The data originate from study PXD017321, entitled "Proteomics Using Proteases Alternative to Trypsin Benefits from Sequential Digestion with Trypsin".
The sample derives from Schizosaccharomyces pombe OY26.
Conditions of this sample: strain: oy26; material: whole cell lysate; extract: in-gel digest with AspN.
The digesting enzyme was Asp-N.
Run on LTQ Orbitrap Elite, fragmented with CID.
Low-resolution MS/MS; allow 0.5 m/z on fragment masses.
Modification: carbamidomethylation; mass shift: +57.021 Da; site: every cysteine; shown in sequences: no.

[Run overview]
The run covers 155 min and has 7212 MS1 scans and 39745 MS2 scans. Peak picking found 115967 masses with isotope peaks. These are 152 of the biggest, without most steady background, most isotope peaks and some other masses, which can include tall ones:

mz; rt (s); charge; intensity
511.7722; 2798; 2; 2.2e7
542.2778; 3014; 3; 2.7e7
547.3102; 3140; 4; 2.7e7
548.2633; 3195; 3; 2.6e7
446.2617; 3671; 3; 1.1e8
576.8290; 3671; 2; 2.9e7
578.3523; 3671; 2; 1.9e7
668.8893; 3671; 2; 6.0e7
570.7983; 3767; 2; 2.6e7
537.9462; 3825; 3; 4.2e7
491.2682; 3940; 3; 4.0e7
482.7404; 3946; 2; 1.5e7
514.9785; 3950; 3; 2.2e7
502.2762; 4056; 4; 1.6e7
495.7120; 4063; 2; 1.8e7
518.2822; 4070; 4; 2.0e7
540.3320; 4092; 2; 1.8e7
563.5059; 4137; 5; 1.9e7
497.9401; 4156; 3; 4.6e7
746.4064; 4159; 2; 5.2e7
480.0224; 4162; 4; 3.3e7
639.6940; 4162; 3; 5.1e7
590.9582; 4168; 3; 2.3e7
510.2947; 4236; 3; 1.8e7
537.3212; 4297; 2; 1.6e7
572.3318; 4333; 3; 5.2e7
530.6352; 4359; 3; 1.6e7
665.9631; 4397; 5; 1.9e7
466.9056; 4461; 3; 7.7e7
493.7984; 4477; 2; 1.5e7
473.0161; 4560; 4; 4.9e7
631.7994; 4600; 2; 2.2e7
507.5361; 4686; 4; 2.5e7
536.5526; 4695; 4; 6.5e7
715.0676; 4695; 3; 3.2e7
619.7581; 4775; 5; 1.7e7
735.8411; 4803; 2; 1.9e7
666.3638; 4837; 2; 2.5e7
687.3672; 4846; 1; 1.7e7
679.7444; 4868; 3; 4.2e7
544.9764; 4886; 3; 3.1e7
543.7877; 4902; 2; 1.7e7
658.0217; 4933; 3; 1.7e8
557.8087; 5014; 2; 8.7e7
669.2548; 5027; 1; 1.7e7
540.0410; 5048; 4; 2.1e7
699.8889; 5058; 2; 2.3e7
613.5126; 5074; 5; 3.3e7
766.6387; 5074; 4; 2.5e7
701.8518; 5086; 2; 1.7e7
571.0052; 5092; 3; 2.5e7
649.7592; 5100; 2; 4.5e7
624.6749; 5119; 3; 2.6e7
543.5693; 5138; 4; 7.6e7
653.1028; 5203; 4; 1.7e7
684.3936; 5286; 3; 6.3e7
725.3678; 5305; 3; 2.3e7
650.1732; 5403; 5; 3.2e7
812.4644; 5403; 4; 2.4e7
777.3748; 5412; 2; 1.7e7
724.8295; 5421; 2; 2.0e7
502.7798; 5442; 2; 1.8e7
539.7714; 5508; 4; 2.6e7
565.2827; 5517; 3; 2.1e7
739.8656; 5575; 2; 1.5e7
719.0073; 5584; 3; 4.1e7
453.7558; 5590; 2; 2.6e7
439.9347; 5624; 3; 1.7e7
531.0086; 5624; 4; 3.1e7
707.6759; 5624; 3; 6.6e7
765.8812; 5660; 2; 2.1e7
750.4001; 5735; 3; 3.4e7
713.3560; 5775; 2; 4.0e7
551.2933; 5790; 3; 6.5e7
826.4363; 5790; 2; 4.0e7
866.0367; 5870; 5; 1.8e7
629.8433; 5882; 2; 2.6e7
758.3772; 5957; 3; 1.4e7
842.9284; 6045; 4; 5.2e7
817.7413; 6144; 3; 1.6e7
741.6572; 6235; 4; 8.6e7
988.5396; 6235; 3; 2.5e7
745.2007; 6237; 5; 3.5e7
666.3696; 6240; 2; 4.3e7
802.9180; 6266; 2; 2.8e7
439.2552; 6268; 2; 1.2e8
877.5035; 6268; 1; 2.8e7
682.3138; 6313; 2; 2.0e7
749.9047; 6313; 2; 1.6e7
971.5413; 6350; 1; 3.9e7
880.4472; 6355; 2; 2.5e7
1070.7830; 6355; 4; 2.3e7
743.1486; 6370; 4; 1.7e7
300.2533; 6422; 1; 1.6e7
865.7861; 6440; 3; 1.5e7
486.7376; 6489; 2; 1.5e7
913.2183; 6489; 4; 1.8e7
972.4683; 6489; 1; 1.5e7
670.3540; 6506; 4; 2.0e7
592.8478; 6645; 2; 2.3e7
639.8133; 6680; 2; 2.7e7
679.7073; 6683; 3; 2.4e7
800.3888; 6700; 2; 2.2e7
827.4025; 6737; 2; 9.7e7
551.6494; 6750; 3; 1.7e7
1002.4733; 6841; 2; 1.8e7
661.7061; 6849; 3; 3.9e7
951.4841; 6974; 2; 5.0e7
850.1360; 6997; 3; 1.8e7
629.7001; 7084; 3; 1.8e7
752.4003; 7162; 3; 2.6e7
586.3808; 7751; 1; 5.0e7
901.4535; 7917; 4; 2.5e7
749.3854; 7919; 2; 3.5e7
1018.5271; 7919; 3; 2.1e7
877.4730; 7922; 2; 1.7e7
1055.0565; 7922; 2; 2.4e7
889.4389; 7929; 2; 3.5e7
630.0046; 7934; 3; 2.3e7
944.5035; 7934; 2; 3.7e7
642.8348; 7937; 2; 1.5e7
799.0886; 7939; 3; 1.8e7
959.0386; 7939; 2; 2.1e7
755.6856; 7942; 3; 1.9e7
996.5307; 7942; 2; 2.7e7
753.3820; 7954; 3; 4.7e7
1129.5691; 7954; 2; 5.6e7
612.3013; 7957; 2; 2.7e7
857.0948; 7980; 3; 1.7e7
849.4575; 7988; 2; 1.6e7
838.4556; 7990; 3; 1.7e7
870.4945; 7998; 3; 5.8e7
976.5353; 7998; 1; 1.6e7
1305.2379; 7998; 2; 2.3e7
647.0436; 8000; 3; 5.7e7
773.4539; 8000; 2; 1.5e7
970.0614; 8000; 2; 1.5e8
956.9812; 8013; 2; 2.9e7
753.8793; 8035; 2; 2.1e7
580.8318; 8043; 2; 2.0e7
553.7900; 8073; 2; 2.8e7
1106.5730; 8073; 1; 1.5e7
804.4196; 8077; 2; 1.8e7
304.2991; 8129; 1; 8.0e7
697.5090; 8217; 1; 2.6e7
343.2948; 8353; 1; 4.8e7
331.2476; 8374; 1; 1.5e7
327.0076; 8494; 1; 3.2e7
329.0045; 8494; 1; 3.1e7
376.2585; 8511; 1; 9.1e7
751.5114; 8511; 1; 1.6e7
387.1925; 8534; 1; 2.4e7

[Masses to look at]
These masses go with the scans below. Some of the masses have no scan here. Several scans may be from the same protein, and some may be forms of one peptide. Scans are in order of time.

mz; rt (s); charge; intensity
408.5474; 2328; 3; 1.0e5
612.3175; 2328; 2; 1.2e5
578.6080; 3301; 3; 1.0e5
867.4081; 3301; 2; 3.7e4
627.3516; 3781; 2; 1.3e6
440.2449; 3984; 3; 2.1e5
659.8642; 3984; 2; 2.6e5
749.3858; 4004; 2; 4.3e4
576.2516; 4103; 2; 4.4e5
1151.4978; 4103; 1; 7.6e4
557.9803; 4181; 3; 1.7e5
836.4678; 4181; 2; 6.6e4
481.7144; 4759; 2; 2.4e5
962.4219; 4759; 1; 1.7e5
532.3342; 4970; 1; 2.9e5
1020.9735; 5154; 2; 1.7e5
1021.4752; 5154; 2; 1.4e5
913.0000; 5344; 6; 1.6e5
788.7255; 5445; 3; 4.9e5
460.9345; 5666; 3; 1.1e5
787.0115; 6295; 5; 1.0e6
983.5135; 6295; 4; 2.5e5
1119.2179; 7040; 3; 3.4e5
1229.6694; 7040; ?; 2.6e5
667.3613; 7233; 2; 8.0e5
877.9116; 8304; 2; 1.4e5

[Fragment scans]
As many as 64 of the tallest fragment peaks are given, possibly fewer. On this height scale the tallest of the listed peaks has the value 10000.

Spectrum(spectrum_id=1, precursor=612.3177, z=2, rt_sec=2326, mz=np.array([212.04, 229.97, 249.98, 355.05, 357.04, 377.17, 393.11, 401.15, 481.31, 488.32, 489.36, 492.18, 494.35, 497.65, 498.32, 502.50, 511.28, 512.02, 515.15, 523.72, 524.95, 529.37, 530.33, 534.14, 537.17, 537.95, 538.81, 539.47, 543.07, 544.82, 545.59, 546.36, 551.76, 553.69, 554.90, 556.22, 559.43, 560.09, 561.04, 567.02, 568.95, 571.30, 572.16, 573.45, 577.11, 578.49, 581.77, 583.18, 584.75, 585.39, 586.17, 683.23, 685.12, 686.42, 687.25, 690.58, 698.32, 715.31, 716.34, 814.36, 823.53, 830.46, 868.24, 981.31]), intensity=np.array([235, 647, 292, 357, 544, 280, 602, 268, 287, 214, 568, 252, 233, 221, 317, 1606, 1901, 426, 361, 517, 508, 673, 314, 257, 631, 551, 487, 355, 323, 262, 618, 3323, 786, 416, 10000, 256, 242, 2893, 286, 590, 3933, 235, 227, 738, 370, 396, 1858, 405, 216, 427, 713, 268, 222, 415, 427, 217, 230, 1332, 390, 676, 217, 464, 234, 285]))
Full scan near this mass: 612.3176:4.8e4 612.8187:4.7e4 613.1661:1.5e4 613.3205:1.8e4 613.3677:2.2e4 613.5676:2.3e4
Candidate sequences:
  DNYVWKRRS - firm
Fragment ions:
- 212.04: b2-H2O
- 229.97: b2
- 393.11: b3
- 492.18: b4
- 546.36: y4
- 554.90: y8^2
- 560.09: b8^2
- 715.31: y5-NH3
- 716.34: y5-NH3 M+1

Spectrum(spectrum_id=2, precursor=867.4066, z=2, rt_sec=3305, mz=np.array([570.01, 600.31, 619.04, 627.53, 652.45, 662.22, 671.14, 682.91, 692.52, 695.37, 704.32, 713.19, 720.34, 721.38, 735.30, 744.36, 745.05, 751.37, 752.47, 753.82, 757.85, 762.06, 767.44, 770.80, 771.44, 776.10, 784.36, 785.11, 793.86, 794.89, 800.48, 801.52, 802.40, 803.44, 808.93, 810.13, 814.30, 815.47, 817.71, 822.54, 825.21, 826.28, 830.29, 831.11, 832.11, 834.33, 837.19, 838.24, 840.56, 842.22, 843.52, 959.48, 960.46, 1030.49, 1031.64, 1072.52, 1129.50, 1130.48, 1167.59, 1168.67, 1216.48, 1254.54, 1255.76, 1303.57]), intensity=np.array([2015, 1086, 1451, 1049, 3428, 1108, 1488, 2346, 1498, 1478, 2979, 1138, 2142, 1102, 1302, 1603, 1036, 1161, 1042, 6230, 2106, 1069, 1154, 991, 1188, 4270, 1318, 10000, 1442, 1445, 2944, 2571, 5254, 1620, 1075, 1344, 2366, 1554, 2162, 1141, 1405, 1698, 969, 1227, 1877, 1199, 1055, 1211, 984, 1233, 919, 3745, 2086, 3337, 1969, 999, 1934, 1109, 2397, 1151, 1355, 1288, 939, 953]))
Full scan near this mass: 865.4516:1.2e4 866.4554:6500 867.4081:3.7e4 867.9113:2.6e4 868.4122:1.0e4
Candidate sequences:
  VESDSSGIVRHSQGEF - firm
Fragment ions:
- 652.45: y12^2
- 662.22: b7
- 704.32: y6
- 753.82: y14^2
- 785.11: b15^2
- 959.48: y8
- 960.46: y8 M+1
- 1030.49: b10
- 1031.64: b10 M+1
- 1072.52: y9
- 1129.50: y10
- 1130.48: y10 M+1
- 1167.59: b11
- 1168.67: b11 M+1
- 1216.48: y11
- 1254.54: b12
- 1303.57: y12

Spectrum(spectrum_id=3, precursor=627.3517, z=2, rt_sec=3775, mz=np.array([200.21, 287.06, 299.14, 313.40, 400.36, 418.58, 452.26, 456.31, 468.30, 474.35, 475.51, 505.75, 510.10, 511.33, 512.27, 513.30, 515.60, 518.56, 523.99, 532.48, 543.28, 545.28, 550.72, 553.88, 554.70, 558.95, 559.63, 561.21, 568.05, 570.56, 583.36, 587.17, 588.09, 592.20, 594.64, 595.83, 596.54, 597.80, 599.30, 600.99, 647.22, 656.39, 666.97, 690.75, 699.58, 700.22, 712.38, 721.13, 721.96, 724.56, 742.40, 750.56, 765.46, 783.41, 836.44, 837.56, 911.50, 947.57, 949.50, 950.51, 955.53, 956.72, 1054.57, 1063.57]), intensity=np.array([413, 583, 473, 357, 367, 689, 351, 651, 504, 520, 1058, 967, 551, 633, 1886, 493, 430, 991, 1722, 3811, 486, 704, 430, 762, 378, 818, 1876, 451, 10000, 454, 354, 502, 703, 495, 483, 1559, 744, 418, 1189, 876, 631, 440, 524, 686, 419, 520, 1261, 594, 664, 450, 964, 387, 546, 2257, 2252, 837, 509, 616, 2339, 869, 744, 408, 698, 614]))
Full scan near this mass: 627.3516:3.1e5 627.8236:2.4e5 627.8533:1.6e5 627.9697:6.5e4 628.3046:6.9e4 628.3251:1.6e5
Candidate sequences:
  AQVGRPNILNAT - firm
Fragment ions:
- 200.21: b2
- 287.06: y3-H2O
- 299.14: b3
- 475.51: b9^2
- 512.27: b5
- 532.48: b10^2
- 558.95: b11-H2O^2
- 568.05: b11^2
- 742.40: y7
- 836.44: b8
- 837.56: b8 M+1
- 949.50: b9
- 950.51: b9 M+1
- 955.53: y9
- 956.72: y9 M+1
- 1054.57: y10
- 1063.57: b10

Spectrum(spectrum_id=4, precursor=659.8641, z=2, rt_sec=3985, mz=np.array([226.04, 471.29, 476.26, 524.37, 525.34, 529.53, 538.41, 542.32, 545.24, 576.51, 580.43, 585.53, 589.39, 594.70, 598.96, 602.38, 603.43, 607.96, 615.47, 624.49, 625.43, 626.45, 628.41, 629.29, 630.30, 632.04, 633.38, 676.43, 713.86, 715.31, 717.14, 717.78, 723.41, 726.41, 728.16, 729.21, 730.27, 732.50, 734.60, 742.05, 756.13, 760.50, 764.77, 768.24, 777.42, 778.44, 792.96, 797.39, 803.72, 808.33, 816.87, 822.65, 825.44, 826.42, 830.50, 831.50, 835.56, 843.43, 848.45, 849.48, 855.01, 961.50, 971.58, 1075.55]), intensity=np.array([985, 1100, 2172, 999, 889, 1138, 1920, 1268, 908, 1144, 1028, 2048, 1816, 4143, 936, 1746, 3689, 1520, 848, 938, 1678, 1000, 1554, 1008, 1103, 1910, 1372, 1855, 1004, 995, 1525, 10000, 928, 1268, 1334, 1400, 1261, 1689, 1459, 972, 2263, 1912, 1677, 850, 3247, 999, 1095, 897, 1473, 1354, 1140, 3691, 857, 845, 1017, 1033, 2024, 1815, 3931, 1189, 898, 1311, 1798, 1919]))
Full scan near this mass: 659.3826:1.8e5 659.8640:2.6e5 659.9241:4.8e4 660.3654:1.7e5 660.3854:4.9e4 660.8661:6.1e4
Candidate sequences:
  DKNLATSIKSEI - firm
Fragment ions:
- 226.04: b2-H2O
- 471.29: b4
- 476.26: y4
- 524.37: b5-H2O
- 538.41: y10^2
- 542.32: b5
- 589.39: y5
- 594.70: b11^2
- 602.38: y11^2
- 676.43: y6
- 777.42: y7
- 778.44: y7 M+1
- 825.44: b8-H2O
- 830.50: y8-H2O
- 843.43: b8
- 848.45: y8
- 849.48: y8 M+1
- 961.50: y9
- 971.58: b9
- 1075.55: y10

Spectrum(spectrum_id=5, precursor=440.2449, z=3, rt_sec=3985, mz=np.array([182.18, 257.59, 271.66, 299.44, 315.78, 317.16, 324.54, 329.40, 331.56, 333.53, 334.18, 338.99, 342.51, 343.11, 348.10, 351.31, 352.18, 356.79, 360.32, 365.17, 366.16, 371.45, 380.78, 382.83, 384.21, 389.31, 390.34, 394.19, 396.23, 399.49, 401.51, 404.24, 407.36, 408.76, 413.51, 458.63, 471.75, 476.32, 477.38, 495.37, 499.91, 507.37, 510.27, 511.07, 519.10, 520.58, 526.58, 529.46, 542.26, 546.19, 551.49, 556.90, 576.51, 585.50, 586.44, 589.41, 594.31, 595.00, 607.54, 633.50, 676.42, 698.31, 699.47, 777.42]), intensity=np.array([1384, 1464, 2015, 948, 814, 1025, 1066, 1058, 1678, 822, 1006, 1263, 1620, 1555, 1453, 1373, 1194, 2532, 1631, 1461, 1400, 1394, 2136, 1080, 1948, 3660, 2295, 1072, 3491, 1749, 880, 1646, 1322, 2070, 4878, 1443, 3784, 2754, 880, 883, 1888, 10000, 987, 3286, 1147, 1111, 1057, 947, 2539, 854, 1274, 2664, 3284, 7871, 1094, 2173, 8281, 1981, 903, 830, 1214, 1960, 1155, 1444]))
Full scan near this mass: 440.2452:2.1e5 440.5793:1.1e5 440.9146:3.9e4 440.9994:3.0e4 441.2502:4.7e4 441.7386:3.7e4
The same neutral mass as scan 4, at another charge and at about the same time. The peaks in common include that scan's b5, b11^2, y4, y5, y6 and y7.
Candidate sequences:
  DKNLATSIKSEI - firm
Fragment ions:
- 338.99: y6^2
- 348.10: y3
- 389.31: y7^2
- 413.51: b8-H2O^2
- 476.32: y4
- 477.38: y4 M+1
- 542.26: b5
- 585.50: b11-H2O^2
- 589.41: y5
- 594.31: b11^2
- 676.42: y6
- 777.42: y7

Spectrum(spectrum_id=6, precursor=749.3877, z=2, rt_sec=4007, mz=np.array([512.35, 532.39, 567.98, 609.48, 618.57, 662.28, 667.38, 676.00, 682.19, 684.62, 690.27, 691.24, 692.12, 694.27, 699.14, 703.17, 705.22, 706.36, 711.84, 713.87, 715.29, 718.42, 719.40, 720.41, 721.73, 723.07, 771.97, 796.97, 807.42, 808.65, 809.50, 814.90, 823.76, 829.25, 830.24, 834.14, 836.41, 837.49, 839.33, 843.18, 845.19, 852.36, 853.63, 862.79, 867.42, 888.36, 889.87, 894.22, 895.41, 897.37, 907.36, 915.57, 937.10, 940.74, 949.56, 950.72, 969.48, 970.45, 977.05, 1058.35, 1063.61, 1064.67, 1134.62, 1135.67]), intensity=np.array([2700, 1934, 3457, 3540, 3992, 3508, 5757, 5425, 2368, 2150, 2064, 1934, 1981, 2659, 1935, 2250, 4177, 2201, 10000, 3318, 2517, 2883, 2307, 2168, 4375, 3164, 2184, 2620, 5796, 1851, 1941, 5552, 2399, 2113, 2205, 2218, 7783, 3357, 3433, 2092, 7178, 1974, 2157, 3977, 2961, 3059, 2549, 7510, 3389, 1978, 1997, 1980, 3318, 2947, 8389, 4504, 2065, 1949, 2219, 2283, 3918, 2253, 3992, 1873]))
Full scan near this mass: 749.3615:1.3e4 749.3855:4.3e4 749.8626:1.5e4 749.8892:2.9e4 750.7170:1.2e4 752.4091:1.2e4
Compared with scan 3, the neutral mass is about 244.07 Da heavier. The peaks in common include scan 3's b5, b8, b9 and b10.
Candidate sequences:
  AQVGRPNILNATDE - firm
Fragment ions:
- 512.35: b5
- 609.48: b6
- 662.28: y6
- 713.87: y13^2
- 836.41: b8
- 837.49: b8 M+1
- 949.56: b9
- 950.72: b9 M+1
- 969.48: y9-NH3
- 1063.61: b10
- 1064.67: b10 M+1
- 1134.62: b11
- 1135.67: b11 M+1

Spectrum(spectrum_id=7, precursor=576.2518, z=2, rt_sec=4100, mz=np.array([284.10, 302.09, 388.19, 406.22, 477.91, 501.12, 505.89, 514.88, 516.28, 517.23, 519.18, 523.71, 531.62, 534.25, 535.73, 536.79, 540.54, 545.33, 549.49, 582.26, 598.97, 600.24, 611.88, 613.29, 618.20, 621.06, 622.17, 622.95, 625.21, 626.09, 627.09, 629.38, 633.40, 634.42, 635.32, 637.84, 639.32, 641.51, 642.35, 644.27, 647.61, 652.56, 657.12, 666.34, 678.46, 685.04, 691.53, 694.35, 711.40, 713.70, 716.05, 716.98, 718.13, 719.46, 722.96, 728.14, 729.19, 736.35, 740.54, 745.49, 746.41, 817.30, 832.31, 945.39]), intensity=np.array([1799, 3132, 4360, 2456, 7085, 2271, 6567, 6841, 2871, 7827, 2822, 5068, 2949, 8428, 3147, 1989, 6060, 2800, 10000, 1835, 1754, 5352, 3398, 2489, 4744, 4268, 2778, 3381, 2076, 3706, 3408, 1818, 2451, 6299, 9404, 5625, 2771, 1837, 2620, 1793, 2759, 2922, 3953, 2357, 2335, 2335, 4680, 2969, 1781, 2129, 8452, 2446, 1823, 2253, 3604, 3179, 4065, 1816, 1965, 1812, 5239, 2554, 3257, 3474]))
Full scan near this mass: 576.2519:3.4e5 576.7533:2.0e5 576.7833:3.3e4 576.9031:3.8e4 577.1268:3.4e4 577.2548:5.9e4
Candidate sequences:
  DWNTTGAAQTS - firm
Fragment ions:
- 284.10: b2-H2O
- 302.09: b2
- 388.19: a3
- 406.22: y4
- 516.28: y6-H2O
- 517.23: b4
- 534.25: y6
- 600.24: b5-H2O
- 618.20: b5
- 635.32: y7
- 736.35: y8
- 746.41: b7
- 817.30: b8
- 945.39: b9

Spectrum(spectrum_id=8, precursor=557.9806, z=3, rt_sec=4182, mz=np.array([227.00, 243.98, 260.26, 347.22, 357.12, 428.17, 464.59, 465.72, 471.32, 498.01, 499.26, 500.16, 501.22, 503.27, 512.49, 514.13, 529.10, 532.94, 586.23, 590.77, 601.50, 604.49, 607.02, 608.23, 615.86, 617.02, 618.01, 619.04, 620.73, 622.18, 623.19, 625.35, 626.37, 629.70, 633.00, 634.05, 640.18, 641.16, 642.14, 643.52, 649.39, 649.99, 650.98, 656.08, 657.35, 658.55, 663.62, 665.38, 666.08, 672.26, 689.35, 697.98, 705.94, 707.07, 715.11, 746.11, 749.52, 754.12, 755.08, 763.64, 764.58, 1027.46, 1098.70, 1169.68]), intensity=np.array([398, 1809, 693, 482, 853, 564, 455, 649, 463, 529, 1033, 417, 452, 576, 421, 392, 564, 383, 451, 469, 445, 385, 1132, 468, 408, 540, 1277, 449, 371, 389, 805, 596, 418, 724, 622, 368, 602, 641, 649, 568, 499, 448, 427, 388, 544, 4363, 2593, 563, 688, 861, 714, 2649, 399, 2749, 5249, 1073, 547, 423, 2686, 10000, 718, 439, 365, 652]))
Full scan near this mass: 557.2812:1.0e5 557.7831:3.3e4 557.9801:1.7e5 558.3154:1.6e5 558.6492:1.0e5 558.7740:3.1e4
Candidate sequences:
  DQIAAKTKEVQLSLQ - firm
Fragment ions:
- 243.98: b2
- 260.26: y2
- 347.22: y3
- 357.12: b3
- 428.17: b4
- 499.26: b5
- 500.16: b5 M+1
- 607.02: b11^2
- 623.19: y11^2
- 658.55: y12^2
- 663.62: b12^2
- 697.98: b13-H2O^2
- 707.07: b13^2
- 715.11: y13^2
- 763.64: b14^2

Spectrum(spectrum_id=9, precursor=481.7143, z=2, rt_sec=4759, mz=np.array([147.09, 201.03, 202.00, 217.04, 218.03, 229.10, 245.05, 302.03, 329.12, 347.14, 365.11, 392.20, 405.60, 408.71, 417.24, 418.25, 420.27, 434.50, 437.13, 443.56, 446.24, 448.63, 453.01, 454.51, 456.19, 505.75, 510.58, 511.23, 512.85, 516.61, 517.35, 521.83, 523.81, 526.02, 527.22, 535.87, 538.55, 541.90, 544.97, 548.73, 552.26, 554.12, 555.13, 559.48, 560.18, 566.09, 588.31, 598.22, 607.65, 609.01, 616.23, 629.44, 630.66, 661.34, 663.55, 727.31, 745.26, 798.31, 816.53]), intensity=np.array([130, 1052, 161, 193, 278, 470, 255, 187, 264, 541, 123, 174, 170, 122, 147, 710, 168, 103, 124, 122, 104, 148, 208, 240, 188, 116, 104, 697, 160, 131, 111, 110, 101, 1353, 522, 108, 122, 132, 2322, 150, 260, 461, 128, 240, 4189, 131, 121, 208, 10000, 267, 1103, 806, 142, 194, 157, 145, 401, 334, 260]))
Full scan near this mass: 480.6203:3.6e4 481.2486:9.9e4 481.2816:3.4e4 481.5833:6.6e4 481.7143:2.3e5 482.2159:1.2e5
Candidate sequences:
  DWTAAAEAQ - firm
Fragment ions:
- 201.03: y2-NH3
- 218.03: y2
- 329.12: y3-H2O
- 347.14: y3
- 418.25: y4
- 560.18: y6
- 598.22: b6-H2O
- 616.23: b6
- 745.26: b7
- 798.31: b8-H2O

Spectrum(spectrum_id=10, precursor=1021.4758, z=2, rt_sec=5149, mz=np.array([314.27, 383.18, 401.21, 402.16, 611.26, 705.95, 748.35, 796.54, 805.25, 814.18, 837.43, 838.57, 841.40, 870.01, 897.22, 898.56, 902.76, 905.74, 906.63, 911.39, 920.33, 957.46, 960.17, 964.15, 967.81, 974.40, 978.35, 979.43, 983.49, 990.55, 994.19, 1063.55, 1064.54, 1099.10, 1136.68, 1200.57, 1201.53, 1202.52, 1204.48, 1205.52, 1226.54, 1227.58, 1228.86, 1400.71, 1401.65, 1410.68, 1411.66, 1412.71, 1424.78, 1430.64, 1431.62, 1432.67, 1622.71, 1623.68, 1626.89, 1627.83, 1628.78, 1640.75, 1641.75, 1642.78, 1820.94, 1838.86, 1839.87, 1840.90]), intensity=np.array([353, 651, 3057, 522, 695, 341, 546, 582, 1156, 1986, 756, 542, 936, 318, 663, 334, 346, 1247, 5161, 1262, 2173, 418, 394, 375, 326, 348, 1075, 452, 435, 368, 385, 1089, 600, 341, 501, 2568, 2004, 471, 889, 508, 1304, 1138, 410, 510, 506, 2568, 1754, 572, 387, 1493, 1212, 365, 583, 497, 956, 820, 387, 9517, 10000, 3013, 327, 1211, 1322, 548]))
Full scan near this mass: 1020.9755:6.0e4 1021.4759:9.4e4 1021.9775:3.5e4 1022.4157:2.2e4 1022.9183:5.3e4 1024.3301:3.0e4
Candidate sequences:
  DDPSPETVHPEPEPIPTPS at M+1 - firm
Fragment ions:
- 383.18: y4-H2O
- 401.21: y4
- 402.16: y4 M+1
- 611.26: y6
- 814.18: y15^2
- 837.43: y8
- 841.40: b8
- 978.35: b9
- 979.43: b9 M+1
- 1063.55: y10
- 1064.54: y10 M+1
- 1200.57: y11
- 1201.53: y11 M+1
- 1204.48: b11
- 1205.52: b11 M+1
- 1400.71: y13
- 1401.65: y13 M+1
- 1430.64: b13
- 1431.62: b13 M+1
- 1622.71: b15-H2O
- 1623.68: b15-H2O M+1
- 1626.89: y15
- 1627.83: y15 M+1
- 1640.75: b15
- 1641.75: b15 M+1
- 1820.94: b17-H2O
- 1838.86: b17
- 1839.87: b17 M+1

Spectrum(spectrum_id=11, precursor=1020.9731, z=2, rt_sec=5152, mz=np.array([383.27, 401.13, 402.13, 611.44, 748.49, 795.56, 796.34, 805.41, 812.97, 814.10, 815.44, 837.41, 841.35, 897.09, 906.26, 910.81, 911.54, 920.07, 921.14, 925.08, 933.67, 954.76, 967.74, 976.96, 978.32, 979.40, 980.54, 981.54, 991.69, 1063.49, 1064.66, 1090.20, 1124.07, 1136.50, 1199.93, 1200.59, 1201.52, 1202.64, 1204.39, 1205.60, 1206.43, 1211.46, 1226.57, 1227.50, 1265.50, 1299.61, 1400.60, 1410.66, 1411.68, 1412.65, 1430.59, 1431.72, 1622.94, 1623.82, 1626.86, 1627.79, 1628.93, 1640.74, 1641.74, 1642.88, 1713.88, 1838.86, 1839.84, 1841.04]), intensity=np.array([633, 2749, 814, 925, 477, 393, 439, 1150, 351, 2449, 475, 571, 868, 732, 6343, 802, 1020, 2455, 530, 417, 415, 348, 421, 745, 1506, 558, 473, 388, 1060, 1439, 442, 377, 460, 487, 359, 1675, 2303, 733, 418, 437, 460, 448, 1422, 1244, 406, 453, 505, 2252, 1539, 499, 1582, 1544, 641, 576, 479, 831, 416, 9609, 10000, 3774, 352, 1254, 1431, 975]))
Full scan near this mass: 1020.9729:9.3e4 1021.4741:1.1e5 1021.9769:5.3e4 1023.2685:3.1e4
Candidate sequences:
  DDPSPETVHPEPEPIPTPS - firm
Fragment ions:
- 383.27: y4-H2O
- 401.13: y4
- 402.13: y4 M+1
- 611.44: y6
- 814.10: y15^2
- 837.41: y8
- 841.35: b8
- 897.09: y17-H2O^2
- 906.26: y17^2
- 920.07: b17^2
- 978.32: b9
- 979.40: b9 M+1
- 1063.49: y10
- 1064.66: y10 M+1
- 1200.59: y11
- 1204.39: b11
- 1299.61: y12
- 1400.60: y13
- 1430.59: b13
- 1431.72: b13 M+1
- 1626.86: y15
- 1640.74: b15
- 1641.74: b15 M+1
- 1713.88: y16
- 1838.86: b17
- 1839.84: b17 M+1

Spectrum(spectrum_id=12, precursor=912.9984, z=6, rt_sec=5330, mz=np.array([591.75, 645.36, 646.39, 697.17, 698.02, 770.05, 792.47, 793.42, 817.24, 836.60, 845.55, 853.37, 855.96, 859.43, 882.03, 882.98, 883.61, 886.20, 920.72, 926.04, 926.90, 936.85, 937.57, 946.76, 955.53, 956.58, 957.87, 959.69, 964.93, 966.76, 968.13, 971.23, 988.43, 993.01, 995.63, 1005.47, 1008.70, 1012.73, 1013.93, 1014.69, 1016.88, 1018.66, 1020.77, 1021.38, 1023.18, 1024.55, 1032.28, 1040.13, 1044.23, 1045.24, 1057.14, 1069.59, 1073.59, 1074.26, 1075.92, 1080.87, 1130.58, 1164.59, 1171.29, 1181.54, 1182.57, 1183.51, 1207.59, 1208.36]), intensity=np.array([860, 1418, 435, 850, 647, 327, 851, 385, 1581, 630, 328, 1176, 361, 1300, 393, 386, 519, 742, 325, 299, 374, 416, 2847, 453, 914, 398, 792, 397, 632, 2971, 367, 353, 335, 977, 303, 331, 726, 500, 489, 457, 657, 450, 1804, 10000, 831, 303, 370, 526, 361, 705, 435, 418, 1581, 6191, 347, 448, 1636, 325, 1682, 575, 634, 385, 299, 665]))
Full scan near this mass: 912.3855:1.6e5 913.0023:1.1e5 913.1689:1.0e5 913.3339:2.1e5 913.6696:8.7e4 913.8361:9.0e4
Candidate sequences: unidentified

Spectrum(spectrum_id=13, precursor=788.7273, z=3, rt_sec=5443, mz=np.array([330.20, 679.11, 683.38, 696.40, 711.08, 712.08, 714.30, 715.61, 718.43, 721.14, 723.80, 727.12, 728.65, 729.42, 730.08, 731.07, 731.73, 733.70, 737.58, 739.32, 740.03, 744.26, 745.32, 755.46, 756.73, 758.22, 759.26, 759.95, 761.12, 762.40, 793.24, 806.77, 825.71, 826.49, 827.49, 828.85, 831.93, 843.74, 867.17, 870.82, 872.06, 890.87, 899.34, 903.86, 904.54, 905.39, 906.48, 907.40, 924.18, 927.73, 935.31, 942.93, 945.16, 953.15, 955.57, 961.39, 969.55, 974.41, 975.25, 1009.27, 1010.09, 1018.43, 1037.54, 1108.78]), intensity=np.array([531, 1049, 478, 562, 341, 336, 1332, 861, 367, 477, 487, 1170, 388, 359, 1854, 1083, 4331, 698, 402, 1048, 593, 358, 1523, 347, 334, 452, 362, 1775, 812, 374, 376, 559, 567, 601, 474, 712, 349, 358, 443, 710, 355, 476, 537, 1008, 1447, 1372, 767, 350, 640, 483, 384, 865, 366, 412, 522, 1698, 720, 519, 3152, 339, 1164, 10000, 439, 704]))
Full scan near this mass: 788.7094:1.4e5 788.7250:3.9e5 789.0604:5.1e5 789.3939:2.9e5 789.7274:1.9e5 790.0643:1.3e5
Candidate sequences:
  DAIHNELIMNEEQIRNNPTL - firm
Fragment ions:
- 330.20: y3
- 679.11: b17^3
- 714.30: y6
- 727.12: y18^3
- 730.08: y12^2
- 745.32: b19^3
- 793.24: b7
- 903.86: b15^2
- 955.57: y8
- 961.39: b16^2
- 1018.43: b17^2
- 1037.54: b9

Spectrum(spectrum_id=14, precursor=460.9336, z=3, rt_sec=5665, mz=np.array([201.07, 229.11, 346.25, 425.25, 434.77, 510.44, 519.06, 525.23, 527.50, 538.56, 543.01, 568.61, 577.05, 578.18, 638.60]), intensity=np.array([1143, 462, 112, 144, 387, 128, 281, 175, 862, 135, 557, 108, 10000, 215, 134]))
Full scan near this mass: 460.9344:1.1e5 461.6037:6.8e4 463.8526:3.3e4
Candidate sequences:
  DIVQVYKKFLQ - tentative
Fragment ions:
- 201.07: a2
- 229.11: b2
- 527.50: y8^2
- 577.05: y9^2

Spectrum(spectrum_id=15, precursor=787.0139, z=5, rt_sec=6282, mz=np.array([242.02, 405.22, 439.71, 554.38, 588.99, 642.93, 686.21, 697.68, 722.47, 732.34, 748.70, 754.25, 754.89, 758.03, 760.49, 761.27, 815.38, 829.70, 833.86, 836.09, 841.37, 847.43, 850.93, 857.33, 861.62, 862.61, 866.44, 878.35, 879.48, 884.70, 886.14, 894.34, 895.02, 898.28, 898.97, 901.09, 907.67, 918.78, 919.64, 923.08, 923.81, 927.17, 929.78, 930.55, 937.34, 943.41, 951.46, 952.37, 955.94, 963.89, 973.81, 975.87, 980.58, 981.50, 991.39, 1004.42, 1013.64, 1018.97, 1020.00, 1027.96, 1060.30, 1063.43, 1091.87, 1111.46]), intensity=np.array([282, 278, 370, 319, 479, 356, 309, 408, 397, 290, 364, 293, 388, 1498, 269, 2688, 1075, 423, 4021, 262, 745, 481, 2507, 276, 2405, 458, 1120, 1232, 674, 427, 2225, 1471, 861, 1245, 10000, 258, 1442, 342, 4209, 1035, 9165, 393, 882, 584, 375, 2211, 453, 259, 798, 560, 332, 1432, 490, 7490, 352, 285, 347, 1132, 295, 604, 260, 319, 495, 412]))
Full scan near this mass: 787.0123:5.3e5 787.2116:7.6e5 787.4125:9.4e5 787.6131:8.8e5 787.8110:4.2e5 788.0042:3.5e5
Candidate sequences:
  (+42.01)-AQVGRPNILNATDEDIKQLLAANCHIGSKNLEVRM - good
Fragment ions:
- 242.02: b2
- 405.22: y3
- 554.38: b5
- 761.27: y6
- 815.38: y14^2
- 878.35: b8
- 879.48: b8 M+1
- 1060.30: b19^2
- 1091.87: y19^2

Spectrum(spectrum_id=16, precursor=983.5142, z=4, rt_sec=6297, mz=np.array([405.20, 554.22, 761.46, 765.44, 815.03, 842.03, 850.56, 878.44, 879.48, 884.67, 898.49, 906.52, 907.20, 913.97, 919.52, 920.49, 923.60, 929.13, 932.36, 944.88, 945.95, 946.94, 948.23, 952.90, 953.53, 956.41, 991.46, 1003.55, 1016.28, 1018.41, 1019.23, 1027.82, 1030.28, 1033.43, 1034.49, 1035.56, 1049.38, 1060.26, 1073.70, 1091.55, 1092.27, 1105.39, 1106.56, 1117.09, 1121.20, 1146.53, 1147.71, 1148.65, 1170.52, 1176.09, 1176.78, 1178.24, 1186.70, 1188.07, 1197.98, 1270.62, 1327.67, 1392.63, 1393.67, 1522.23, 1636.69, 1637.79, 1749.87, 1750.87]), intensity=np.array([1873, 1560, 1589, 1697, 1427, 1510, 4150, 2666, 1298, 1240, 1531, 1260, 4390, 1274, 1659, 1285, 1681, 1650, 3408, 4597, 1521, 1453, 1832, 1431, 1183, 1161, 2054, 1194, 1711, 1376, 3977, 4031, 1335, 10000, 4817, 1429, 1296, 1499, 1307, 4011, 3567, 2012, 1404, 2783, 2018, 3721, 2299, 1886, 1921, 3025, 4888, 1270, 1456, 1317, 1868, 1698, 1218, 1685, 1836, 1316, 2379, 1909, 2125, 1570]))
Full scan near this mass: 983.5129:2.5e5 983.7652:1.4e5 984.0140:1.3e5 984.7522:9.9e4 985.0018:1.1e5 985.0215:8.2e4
Same neutral mass as scan 15, in a different charge state and at about the same time. Recurring here: scan 15's b5, b8, b19^2, y3, y14^2 and y19^2.
Candidate sequences:
  (+42.01)-AQVGRPNILNATDEDIKQLLAANCHIGSKNLEVRM - firm
Fragment ions:
- 405.20: y3
- 554.22: b5
- 761.46: b14^2 or y6
- 765.44: b7
- 815.03: y14^2
- 850.56: y15^2
- 878.44: b8
- 879.48: b8 M+1
- 907.20: y16^2
- 929.13: b25^3
- 991.46: b9
- 1003.55: b18^2
- 1018.41: y18-H2O^2 or y27^3
- 1027.82: y18^2
- 1033.43: y9
- 1034.49: y9 M+1
- 1060.26: b19^2
- 1091.55: y19^2
- 1105.39: b10
- 1106.56: b10 M+1
- 1117.09: b20^2
- 1146.53: y10
- 1147.71: y10 M+1
- 1176.09: b32^3
- 1188.07: b22^2
- 1270.62: y22^2
- 1327.67: y23^2
- 1392.63: b13
- 1393.67: b25^2
- 1522.23: b28^2
- 1636.69: b15
- 1637.79: b15 M+1
- 1749.87: b16
- 1750.87: b16 M+1

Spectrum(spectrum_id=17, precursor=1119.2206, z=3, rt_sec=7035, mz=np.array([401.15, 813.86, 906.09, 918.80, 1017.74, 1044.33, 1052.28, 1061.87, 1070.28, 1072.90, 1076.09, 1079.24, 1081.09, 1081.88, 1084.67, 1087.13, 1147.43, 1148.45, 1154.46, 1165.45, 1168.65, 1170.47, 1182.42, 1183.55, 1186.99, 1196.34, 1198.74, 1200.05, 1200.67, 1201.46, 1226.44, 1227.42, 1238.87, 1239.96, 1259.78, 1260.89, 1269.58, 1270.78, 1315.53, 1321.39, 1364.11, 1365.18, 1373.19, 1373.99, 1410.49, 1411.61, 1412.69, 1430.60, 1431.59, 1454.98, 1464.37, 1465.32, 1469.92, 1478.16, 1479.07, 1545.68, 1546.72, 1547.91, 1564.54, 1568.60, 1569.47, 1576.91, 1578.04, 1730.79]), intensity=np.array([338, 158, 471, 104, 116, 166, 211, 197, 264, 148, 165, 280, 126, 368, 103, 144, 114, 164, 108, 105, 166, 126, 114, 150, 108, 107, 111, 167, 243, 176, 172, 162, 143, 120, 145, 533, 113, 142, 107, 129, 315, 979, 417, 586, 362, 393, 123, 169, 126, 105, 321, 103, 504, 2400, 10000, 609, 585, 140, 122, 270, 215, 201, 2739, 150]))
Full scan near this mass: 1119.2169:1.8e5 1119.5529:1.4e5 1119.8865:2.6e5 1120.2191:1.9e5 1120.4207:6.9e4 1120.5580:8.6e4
Compared with scan 11, this peptide measures about 1314.71 Da heavier. Recurring here: that scan's y4, y11 and y17^2.
Candidate sequences:
  DIPFSRPILEFDDPSPETVHPEPEPIPTPS - good
Fragment ions:
- 401.15: y4
- 906.09: y17^2
- 1200.67: y11
- 1364.11: b24-H2O^2
- 1373.19: b24^2
- 1478.16: b26^2
- 1545.68: b13
- 1546.72: b13 M+1

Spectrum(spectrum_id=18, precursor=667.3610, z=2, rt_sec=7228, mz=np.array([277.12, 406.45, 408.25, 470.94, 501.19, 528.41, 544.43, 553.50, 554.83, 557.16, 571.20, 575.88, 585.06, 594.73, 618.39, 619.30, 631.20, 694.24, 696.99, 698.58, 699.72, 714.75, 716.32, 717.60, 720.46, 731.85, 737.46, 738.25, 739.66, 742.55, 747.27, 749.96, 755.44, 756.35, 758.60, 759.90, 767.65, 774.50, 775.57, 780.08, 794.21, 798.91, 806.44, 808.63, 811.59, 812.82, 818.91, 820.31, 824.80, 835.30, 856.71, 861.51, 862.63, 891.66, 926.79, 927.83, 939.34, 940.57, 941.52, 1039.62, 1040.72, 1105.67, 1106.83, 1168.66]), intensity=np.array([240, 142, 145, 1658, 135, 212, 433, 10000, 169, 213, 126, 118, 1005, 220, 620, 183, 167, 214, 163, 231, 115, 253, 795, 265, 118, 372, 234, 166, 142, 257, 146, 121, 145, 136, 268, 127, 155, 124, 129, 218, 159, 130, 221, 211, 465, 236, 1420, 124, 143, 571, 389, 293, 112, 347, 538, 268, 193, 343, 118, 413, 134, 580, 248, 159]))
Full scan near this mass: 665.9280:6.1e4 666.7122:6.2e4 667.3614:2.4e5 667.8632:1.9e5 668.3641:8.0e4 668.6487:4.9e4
Candidate sequences:
  DIPFSRPILEF - firm
Fragment ions:
- 277.12: y2-H2O
- 553.50: y9^2
- 585.06: b10^2
- 618.39: y5
- 619.30: y5 M+1
- 716.32: b6
- 861.51: y7
- 862.63: y7 M+1
- 1039.62: b9
- 1040.72: b9 M+1
- 1105.67: y9
- 1106.83: y9 M+1

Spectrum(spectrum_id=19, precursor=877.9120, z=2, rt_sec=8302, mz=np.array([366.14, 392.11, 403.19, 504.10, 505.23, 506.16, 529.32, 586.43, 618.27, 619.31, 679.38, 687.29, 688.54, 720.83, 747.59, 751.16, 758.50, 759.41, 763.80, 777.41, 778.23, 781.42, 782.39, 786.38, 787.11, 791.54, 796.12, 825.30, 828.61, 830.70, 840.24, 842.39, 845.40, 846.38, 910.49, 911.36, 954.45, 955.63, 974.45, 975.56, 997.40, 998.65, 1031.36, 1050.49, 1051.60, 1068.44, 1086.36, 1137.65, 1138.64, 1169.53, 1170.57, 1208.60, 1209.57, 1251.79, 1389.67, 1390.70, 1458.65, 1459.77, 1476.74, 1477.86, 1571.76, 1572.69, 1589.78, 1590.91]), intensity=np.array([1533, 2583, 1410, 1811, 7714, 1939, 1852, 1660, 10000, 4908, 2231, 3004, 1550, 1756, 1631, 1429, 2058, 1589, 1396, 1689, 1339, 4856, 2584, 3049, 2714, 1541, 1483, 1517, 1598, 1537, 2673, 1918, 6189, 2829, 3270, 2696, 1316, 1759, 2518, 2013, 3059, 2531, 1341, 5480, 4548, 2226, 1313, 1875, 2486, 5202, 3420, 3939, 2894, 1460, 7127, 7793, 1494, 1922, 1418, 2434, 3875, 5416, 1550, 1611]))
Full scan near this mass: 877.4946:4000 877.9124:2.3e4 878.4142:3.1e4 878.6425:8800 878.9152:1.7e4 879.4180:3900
Candidate sequences:
  (+42.01)-ADYLLYESATGYSLF - firm
Fragment ions:
- 366.14: y3
- 392.11: b3
- 505.23: b4
- 506.16: b4 M+1
- 529.32: y4
- 586.43: y5
- 618.27: b5
- 619.31: b5 M+1
- 687.29: y6
- 758.50: y7
- 781.42: b6
- 782.39: b6 M+1
- 845.40: y8
- 846.38: y8 M+1
- 910.49: b7
- 974.45: y9
- 997.40: b8
- 1050.49: b9-H2O
- 1051.60: b9-H2O M+1
- 1068.44: b9
- 1137.65: y10
- 1169.53: b10
- 1170.57: b10 M+1
- 1208.60: b11-H2O
- 1209.57: b11-H2O M+1
- 1389.67: b12
- 1458.65: b13-H2O
- 1476.74: b13
- 1571.76: b14-H2O
- 1589.78: b14
- 1590.91: b14 M+1

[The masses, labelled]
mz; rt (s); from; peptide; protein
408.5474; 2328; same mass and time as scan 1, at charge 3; DNYVWKRRS; rps001
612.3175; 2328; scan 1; DNYVWKRRS; rps001
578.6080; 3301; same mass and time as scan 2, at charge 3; VESDSSGIVRHSQGEF; gcn3
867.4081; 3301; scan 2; VESDSSGIVRHSQGEF; gcn3
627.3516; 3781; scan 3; AQVGRPNILNAT; rps001
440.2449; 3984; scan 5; DKNLATSIKSEI; nop56
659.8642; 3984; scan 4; DKNLATSIKSEI; nop56
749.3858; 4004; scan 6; AQVGRPNILNATDE; rps001
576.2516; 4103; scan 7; DWNTTGAAQTS; rps001
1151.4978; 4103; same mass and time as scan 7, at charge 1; DWNTTGAAQTS; rps001
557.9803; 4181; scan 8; DQIAAKTKEVQLSLQ; nop56
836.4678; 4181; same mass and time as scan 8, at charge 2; DQIAAKTKEVQLSLQ; nop56
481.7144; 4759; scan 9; DWTAAAEAQ; rps001
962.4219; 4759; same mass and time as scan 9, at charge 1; DWTAAAEAQ; rps001
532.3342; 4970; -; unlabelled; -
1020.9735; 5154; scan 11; DDPSPETVHPEPEPIPTPS; gcn3
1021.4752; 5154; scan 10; DDPSPETVHPEPEPIPTPS at M+1; gcn3
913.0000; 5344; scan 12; unlabelled; -
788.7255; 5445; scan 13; DAIHNELIMNEEQIRNNPTL; gcn3
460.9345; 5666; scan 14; DIVQVYKKFLQ (uncertain); gcn3, if the peptide is right
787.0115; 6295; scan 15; (+42.01)-AQVGRPNILNATDEDIKQLLAANCHIGSKNLEVRM; rps001
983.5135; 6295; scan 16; (+42.01)-AQVGRPNILNATDEDIKQLLAANCHIGSKNLEVRM; rps001
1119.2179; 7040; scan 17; DIPFSRPILEFDDPSPETVHPEPEPIPTPS; gcn3
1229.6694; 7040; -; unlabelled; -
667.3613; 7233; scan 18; DIPFSRPILEF; gcn3
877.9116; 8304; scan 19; (+42.01)-ADYLLYESATGYSLF; nop56

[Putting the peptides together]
- Scans 1, 3, 6, 7, 9, 15 and 16: 6 peptides of Small ribosomal subunit protein uS2A (rps001, Q9Y7L8). These scans cover residues 2-45 and 273-292 of its 292 residues.
- Scans 2, 10, 11, 13, 17 and 18: 5 peptides of Translation initiation factor eIF2B subunit alpha (gcn3, Q9USP0). These scans cover residues 2-17 and 259-308 of its 341 residues. Scan 14 may belong here too.
- Scans 4, 5, 8 and 19: 3 peptides of Nucleolar protein 56 (nop56, O94514). These scans cover residues 2-16, 22-36 and 98-109 of its 497 residues.